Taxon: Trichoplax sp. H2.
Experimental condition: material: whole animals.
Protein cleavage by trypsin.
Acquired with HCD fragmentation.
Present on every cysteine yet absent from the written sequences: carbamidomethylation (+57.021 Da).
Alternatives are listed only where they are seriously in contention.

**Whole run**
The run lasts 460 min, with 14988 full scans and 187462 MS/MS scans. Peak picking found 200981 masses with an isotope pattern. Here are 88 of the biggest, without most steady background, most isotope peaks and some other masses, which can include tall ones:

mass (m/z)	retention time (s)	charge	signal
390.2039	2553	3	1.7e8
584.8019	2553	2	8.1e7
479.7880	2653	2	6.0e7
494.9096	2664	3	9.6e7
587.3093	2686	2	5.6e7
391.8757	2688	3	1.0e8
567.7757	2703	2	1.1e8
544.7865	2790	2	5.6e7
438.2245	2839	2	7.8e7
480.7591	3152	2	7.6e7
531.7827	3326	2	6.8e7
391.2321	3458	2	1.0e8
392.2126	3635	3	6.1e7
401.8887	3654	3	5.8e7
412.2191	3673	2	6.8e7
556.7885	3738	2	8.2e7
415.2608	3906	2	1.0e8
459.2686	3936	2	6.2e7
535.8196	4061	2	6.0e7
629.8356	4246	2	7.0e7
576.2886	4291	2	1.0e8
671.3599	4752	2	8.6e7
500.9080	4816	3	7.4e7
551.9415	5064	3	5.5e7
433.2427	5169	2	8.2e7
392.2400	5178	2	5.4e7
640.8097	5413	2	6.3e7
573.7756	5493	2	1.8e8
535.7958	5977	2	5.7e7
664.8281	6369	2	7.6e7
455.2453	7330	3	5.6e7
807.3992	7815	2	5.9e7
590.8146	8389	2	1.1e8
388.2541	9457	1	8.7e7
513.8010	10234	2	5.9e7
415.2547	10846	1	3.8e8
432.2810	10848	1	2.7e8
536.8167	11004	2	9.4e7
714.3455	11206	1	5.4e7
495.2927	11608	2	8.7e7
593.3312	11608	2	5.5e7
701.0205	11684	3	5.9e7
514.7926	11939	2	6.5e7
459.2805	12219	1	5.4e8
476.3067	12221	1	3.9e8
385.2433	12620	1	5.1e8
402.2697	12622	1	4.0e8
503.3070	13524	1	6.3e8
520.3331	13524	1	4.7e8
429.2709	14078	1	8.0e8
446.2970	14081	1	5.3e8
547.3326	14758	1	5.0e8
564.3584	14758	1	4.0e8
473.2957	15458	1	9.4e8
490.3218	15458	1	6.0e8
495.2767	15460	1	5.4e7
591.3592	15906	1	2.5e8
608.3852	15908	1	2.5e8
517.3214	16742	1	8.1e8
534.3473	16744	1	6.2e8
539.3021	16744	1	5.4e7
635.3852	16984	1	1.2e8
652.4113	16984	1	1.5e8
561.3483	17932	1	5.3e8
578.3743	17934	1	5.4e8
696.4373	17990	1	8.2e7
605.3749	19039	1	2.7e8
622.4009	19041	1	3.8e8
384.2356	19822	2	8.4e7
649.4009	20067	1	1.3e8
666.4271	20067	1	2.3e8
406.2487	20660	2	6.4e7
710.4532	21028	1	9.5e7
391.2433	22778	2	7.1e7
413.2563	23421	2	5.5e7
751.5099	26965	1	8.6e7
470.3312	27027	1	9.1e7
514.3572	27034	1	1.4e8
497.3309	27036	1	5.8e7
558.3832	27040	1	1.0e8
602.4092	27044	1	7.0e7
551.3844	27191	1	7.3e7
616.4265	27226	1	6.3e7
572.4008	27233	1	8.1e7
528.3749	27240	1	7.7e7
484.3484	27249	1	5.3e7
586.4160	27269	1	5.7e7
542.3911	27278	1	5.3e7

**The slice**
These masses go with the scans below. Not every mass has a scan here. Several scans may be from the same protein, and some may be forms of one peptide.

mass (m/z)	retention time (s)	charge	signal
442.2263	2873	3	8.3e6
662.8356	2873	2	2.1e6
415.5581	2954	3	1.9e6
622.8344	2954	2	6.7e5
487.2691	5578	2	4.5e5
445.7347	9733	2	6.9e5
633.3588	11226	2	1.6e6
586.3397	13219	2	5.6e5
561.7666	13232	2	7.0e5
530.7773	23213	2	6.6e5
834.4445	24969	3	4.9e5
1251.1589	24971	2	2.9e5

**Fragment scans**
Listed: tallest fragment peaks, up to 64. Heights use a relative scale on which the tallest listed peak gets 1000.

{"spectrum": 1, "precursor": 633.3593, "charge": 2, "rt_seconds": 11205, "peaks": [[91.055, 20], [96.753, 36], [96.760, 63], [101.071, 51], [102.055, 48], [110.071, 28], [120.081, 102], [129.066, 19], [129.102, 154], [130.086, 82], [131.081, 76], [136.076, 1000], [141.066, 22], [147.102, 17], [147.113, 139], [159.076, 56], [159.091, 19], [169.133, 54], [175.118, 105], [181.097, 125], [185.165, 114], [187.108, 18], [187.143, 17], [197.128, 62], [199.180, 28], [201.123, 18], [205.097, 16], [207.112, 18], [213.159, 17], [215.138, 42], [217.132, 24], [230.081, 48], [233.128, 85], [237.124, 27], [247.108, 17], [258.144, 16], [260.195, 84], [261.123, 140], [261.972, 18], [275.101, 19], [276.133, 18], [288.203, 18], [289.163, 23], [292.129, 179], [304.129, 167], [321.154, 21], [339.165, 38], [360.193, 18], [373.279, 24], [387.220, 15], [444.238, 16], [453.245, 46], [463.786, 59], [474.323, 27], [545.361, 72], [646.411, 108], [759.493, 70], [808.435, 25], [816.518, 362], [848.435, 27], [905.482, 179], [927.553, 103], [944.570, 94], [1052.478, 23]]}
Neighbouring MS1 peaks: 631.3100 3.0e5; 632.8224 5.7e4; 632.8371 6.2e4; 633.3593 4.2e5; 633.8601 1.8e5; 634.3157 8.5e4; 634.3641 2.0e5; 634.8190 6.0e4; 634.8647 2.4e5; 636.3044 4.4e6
Peak annotations:
101.071: Imm-Q
129.102: y1-H2O+
130.086: y1-NH3+
131.081: a2+
136.076: Imm-Y
141.066: b2-H2O+
147.113: y1+
159.076: b2+
187.143: LT-CO internal
197.128: LT-H2O internal
215.138: LT internal
260.195: y2+
292.129: YQ internal
304.129: b3-H2O+
373.279: y3+
387.220: LTAT internal
463.786: y9-H2O++
474.323: y4+
545.361: y5+
646.411: y6+
759.493: y7+
816.518: y8+
927.553: y9-NH3+
944.570: y9+
Sequence: GTYQGLTATILK [99%]

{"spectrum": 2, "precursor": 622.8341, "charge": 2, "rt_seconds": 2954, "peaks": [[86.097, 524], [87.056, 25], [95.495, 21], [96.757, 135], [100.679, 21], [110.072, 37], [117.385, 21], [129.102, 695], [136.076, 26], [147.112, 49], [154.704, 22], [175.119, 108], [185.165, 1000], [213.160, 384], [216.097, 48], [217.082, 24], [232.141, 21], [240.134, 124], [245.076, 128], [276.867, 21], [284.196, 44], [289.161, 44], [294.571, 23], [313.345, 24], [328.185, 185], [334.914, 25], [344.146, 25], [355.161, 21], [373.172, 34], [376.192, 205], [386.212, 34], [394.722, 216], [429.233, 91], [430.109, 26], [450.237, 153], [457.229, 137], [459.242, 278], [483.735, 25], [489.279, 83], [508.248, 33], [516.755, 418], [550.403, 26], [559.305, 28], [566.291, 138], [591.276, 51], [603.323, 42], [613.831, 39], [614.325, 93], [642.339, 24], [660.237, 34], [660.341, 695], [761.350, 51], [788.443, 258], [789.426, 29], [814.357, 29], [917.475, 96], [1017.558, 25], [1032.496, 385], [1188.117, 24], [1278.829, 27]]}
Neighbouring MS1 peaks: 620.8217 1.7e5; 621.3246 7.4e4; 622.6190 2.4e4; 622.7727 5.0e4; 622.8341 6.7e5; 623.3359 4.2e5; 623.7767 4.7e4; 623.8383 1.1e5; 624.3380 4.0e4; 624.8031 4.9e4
Peak annotations:
86.097: Imm-L/I
87.056: Imm-N
175.119: y1+
185.165: a2+
213.160: b2+
217.082: DE-CO internal
232.141: y2+
245.076: DE internal
289.161: y3+
328.185: b3+
344.146: VDE internal
355.161: DEK-H2O internal
373.172: DEK internal
376.192: y4+
386.212: y8-NH3++
394.722: y8++
429.233: a4+
450.237: y9-H2O++
457.229: b4+
459.242: y9++
489.279: y5+
508.248: y10-NH3++
516.755: y10++
566.291: y11++
603.323: y6+
613.831: precursor-H2O++
614.325: precursor-NH3++
642.339: b6+
660.341: y7+
788.443: y8+
917.475: y9+
1032.496: y10+
Sequence: LVDEKGNLSGGR [99%]

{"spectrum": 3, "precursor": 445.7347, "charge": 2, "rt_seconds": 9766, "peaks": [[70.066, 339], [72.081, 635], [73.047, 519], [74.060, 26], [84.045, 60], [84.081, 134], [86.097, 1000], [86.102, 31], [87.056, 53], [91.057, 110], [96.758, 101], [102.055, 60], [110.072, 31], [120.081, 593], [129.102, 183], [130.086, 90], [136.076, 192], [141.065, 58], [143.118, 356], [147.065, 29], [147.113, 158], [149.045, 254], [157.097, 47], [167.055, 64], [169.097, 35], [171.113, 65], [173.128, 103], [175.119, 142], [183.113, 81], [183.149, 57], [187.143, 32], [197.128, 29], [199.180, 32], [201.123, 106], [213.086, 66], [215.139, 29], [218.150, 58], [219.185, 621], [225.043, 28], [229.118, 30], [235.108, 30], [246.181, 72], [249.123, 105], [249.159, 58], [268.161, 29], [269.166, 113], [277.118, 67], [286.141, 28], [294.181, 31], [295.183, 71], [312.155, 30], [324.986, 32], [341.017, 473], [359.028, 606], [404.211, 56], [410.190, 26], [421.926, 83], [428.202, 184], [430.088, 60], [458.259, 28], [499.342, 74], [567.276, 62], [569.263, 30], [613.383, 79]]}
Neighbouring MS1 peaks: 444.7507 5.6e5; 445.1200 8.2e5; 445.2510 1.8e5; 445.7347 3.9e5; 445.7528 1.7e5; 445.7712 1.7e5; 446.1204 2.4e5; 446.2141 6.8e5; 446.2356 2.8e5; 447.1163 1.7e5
Peak annotations:
70.066: Imm-P
72.081: Imm-V
84.081: Imm-K-NH3
86.097: Imm-L/I
120.081: Imm-F
129.102: y1-H2O+
130.086: y1-NH3+
143.118: a2+
147.113: y1+
171.113: b2+
246.181: y2+
286.141: b3+
312.155: PDV internal
458.259: y4+
Sequence: GLDFPDVK [98%]

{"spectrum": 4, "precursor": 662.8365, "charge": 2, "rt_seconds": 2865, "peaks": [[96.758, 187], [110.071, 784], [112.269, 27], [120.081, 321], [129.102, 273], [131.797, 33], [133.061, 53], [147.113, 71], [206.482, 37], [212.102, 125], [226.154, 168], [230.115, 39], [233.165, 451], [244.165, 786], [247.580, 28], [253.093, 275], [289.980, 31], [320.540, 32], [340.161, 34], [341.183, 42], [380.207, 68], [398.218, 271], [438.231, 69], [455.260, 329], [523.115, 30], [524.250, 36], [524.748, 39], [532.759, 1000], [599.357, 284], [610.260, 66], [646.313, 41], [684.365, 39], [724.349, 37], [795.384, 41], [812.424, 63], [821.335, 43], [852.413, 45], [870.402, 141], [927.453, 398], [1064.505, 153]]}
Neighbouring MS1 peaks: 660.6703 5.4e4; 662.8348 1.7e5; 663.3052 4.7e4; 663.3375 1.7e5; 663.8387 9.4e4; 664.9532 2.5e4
Peak annotations:
110.071: Imm-H
120.081: Imm-F
129.102: y1-H2O+
147.113: y1+
212.102: PN internal
226.154: y2-H2O+
230.115: QT internal
233.165: a2+
244.165: y2+
253.093: HD internal
340.161: QPN internal
341.183: y3-NH3+
380.207: b3-H2O+
398.218: b3+
438.231: y4-NH3+
455.260: y4+
524.250: y9-NH3++
524.748: y9-NH3++ iso1
532.759: y9++
684.365: y6+
812.424: y7+
870.402: b7+
927.453: y8+
1064.505: y9+
Sequence: FIHDQTQPNPK [99%]

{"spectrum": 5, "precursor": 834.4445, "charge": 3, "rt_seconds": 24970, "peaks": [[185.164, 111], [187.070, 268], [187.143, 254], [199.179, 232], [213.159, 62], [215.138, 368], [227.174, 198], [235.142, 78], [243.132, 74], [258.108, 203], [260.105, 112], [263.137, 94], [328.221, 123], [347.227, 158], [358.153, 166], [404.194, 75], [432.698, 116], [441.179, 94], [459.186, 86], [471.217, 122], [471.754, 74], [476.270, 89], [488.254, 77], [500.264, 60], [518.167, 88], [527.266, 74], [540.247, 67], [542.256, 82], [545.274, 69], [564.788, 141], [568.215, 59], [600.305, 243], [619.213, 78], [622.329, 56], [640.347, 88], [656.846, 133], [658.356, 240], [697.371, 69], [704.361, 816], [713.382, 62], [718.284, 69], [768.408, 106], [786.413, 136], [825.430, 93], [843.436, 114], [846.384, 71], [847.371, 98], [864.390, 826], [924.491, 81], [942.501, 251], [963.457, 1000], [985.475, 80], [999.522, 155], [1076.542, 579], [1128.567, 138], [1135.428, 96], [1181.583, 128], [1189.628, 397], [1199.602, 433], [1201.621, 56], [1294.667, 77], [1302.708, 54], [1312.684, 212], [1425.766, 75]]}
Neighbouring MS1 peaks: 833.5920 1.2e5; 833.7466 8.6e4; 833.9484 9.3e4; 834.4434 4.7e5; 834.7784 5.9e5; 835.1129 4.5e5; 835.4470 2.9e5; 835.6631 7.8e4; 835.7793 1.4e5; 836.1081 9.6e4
Peak annotations:
185.164: IV-CO internal
187.070: GE internal
187.143: a2+
199.179: LL-CO internal
213.159: IV internal
215.138: b2+
227.174: LL internal
258.108: GEA internal
260.105: VC internal
328.221: b3+
347.227: y3+
432.698: y7++
459.186: PMET internal
476.270: y4+
488.254: b4+
518.167: CPME internal
527.266: b5-H2O+
545.274: b5+
640.347: b6-H2O+
658.356: b6+
697.371: b7-H2O+
704.361: y6+
768.408: b8-H2O+
786.413: b8+
825.430: b9-H2O+
843.436: b9+
846.384: y7-H2O+
847.371: y7-NH3+
864.390: y7+
924.491: b10-H2O+
942.501: b10+
963.457: y8+
999.522: b11+
1076.542: y9+
1128.567: b12+
1181.583: b13-H2O+
1189.628: y10+
1199.602: b13+
1294.667: b14-H2O+
1302.708: y11+
1312.684: b14+
1425.766: b15+
Sequence: TLLCGLGAGVGEAILIVCPMETVK [99%]

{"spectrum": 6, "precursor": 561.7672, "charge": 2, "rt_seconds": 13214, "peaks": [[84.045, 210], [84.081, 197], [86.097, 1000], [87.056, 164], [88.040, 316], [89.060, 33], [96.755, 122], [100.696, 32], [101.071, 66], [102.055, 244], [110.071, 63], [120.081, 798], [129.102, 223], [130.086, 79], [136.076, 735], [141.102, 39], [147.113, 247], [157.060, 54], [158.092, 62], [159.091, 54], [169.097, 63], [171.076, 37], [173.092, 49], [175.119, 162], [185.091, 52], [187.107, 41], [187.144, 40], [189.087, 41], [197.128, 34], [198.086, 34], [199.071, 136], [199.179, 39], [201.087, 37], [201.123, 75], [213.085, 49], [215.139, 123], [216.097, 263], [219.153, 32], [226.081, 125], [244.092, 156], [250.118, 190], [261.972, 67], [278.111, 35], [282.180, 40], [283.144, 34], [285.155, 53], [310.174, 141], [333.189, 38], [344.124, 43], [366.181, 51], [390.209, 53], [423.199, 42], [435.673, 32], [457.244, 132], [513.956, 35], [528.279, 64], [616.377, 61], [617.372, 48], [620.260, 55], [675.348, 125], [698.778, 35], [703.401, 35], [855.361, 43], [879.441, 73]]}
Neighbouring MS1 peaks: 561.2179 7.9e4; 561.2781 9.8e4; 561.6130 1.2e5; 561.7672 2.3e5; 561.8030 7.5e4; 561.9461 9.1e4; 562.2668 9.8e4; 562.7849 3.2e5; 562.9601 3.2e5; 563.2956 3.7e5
Peak annotations:
84.045: Imm-E-H2O
84.081: Imm-K-NH3
87.056: a1+
102.055: Imm-E
120.081: Imm-F
129.102: y1-H2O+
130.086: y1-NH3+
136.076: Imm-Y
147.113: y1+
216.097: a2+
226.081: b2-H2O+
244.092: b2+
310.174: y2+
366.181: FFA internal
423.199: GFFA internal
457.244: y3+
528.279: y4+
675.348: y5+
879.441: y7+
Sequence: NEGFFAFYK [99%]

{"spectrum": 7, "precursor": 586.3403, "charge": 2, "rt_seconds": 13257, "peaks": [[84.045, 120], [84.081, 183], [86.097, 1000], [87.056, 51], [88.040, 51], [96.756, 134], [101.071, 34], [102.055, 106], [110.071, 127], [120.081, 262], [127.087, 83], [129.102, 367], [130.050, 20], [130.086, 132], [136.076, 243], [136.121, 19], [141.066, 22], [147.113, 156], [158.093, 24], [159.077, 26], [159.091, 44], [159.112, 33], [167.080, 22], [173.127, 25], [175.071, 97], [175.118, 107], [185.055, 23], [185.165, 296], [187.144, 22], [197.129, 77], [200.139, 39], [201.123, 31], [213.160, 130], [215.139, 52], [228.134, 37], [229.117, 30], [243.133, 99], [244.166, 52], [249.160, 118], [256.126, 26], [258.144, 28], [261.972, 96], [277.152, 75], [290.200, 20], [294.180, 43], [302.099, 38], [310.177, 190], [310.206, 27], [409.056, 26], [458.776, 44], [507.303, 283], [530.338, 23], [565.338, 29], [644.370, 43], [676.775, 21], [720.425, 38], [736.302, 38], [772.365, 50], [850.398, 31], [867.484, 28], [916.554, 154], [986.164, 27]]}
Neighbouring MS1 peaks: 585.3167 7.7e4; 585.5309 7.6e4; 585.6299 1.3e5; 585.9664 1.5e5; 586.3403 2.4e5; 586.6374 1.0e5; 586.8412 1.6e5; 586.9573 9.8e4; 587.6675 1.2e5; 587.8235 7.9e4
Peak annotations:
84.045: Imm-E-H2O
84.081: Imm-K-NH3
86.097: Imm-L/I
102.055: Imm-E
120.081: Imm-F
129.102: y1-H2O+
130.086: y1-NH3+
141.066: b2-H2O+
147.113: y1+
159.077: b2+
228.134: a3+
256.126: b3+
258.144: y2-H2O+
294.180: PPV internal
458.776: y8++
507.303: y9++
565.338: b6+
720.425: y6+
916.554: y8+
Sequence: TGPPVLIFAEK [98%]

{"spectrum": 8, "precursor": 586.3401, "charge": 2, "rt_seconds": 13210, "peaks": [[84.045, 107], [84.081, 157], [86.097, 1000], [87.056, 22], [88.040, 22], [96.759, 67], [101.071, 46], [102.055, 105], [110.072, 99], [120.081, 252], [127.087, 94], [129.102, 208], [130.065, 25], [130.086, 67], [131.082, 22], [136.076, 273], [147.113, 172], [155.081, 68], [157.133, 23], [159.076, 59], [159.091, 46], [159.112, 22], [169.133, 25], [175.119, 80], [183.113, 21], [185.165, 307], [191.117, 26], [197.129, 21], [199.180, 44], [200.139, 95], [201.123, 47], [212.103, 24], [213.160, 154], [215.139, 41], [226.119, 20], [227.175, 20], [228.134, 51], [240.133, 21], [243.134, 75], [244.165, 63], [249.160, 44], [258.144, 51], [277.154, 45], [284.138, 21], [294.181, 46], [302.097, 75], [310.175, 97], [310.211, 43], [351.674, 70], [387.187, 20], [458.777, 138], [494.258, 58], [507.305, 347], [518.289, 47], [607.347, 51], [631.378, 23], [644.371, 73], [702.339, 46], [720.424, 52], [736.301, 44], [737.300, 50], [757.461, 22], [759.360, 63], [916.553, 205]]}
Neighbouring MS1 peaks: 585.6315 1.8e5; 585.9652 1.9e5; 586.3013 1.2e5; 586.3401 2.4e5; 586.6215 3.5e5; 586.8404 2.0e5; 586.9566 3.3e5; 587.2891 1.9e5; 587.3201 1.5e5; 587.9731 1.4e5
The same precursor as scan 7. The peaks in common include scan 7's b2+, y1+, y6+, y8+, y8++ and y9++.
Peak annotations:
84.045: Imm-E-H2O
84.081: Imm-K-NH3
86.097: Imm-L/I
102.055: Imm-E
120.081: Imm-F
127.087: GP-CO internal
129.102: y1-H2O+
130.086: y1-NH3+
131.082: a2+
147.113: y1+
155.081: GP internal
159.076: b2+
169.133: PV-CO internal
185.165: VL-CO internal
197.129: PV internal
199.180: LI-CO internal
213.160: VL internal
227.175: LI internal
228.134: a3+
258.144: y2-H2O+
294.181: PPV internal
310.211: PVL internal
458.777: y8++
494.258: y4+
507.305: y9++
607.347: y5+
720.424: y6+
916.553: y8+
Sequence: TGPPVLIFAEK [99%]

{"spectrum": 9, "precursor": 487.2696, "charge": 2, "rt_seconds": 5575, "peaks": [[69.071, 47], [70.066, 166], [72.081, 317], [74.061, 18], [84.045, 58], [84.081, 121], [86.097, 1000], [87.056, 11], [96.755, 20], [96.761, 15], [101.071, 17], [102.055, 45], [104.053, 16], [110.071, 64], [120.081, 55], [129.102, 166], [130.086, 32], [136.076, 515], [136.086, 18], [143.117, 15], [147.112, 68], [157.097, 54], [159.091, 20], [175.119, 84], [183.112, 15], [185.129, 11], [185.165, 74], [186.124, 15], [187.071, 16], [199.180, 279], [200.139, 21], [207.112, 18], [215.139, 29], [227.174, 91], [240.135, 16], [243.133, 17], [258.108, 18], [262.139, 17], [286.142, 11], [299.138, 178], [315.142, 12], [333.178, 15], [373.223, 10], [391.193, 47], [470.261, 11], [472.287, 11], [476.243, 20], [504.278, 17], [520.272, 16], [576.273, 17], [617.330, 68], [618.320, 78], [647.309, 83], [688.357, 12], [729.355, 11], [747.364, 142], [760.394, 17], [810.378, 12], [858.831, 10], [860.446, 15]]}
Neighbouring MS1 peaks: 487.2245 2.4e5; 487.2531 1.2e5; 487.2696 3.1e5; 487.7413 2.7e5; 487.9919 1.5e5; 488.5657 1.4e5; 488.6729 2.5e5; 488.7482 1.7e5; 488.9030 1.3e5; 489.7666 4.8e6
Peak annotations:
84.045: Imm-E-H2O
86.097: Imm-L/I
87.056: Imm-N
102.055: Imm-E
175.119: y1+
199.180: a2+
215.139: LE-CO internal
227.174: b2+
243.133: LE internal
391.193: y3+
470.261: b4+
504.278: y4+
618.320: y5+
729.355: y6-H2O+
747.364: y6+
860.446: y7+
Sequence: ILENISER [99%]

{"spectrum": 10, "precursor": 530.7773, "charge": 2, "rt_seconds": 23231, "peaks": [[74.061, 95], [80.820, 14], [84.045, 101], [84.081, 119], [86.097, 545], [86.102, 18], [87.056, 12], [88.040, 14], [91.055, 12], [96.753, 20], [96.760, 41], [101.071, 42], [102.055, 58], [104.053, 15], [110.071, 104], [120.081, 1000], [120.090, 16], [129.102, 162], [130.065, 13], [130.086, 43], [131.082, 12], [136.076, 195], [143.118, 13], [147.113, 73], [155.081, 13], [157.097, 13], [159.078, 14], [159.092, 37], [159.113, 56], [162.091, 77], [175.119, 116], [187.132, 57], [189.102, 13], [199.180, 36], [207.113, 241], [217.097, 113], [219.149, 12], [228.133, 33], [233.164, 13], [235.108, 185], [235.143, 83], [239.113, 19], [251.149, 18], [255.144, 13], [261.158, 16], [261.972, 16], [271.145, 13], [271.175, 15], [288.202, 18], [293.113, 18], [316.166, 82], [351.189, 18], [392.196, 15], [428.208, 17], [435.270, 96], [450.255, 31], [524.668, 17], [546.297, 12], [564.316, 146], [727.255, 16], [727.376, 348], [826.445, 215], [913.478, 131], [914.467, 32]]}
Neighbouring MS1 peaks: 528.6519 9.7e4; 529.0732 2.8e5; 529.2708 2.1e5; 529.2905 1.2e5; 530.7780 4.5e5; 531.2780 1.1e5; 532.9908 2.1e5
Peak annotations:
84.045: Imm-E-H2O
86.097: Imm-L/I
102.055: Imm-E
120.081: Imm-F
136.076: Imm-Y
175.119: y1+
207.113: a2+
217.097: b2-H2O+
233.164: FL-CO internal
235.108: b2+
261.158: FL internal
271.175: y2-NH3+
288.202: y2+
293.113: YE internal
316.166: b3-H2O+
435.270: y3+
564.316: y4+
727.376: y5+
826.445: y6+
913.478: y7+
Sequence: FSVYEFLR [99%]

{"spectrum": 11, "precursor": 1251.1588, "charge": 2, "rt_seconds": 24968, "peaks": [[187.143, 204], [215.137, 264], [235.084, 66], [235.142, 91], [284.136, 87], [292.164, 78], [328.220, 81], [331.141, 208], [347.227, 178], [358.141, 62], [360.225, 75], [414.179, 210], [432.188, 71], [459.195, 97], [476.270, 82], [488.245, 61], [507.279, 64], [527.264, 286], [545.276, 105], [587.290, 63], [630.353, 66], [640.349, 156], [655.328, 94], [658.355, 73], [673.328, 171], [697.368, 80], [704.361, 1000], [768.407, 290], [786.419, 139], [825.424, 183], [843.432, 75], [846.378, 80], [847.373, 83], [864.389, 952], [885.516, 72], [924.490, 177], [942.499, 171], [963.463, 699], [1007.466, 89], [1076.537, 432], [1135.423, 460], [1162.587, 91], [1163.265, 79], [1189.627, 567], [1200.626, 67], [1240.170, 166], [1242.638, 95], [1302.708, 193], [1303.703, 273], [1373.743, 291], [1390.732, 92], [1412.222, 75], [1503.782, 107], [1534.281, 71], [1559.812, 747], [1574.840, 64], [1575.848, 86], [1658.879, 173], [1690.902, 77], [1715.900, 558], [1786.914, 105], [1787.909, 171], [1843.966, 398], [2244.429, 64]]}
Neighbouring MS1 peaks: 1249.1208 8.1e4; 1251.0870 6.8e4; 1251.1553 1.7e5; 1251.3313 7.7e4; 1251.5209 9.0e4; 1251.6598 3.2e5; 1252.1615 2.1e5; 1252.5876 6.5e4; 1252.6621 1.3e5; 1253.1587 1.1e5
Same neutral mass as scan 5, in a different charge state and at about the same time. Recurring here: that scan's y3+, y4+, y6+, y7+, y8+, y9+, y10+ and y11+.
Peak annotations:
187.143: a2+
215.137: b2+
328.220: b3+
331.141: LCG internal
347.227: y3+
358.141: PME internal
476.270: y4+
488.245: b4+
527.264: b5-H2O+
545.276: b5+
640.349: b6-H2O+
658.355: b6+
697.368: b7-H2O+
704.361: y6+
768.407: b8-H2O+
786.419: b8+
825.424: b9-H2O+
843.432: b9+
846.378: y7-H2O+
847.373: y7-NH3+
864.389: y7+
924.490: b10-H2O+
942.499: b10+
963.463: y8+
1076.537: y9+
1189.627: y10+
1200.626: y23++
1242.638: precursor-NH3++
1302.708: y11+
1303.703: y11+ iso1
1373.743: y12+
1559.812: y14+
1658.879: y15+
1715.900: y16+
1786.914: y17+
1787.909: y17+ iso1
1843.966: y18+
Sequence: TLLCGLGAGVGEAILIVCPMETVK [99%]

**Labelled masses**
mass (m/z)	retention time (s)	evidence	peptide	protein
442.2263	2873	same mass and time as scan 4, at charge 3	FIHDQTQPNPK	Citrate transport protein (B3RQV6)
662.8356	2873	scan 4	FIHDQTQPNPK	Citrate transport protein (B3RQV6)
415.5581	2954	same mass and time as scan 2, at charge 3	LVDEKGNLSGGR	Citrate transport protein (B3RQV6)
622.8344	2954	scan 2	LVDEKGNLSGGR	Citrate transport protein (B3RQV6)
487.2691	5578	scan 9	ILENISER	RNA helicase (B3SBY3)
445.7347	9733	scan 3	GLDFPDVK	RNA helicase (B3SBY3)
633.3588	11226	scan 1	GTYQGLTATILK	Citrate transport protein (B3RQV6)
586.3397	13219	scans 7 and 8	TGPPVLIFAEK	RNA helicase (B3SBY3)
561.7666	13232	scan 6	NEGFFAFYK	Citrate transport protein (B3RQV6)
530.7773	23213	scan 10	FSVYEFLR	Citrate transport protein (B3RQV6)
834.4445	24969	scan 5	TLLCGLGAGVGEAILIVCPMETVK	Citrate transport protein (B3RQV6)
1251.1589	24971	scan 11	TLLCGLGAGVGEAILIVCPMETVK	Citrate transport protein (B3RQV6)

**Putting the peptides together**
- Scans 1, 2, 4, 5, 6, 10 and 11: 6 peptides of Citrate transport protein (TRIADDRAFT_54013, B3RQV6, Trichoplax adhaerens). These scans cover residues 126-133, 136-171, 174-184, 203-214 and 292-300 of its 334 residues.
- Scans 3, 7, 8 and 9: 3 peptides of RNA helicase (TRIADDRAFT_51106, B3SBY3, Trichoplax adhaerens). These scans cover residues 63-70, 378-388 and 442-449 of its 569 residues.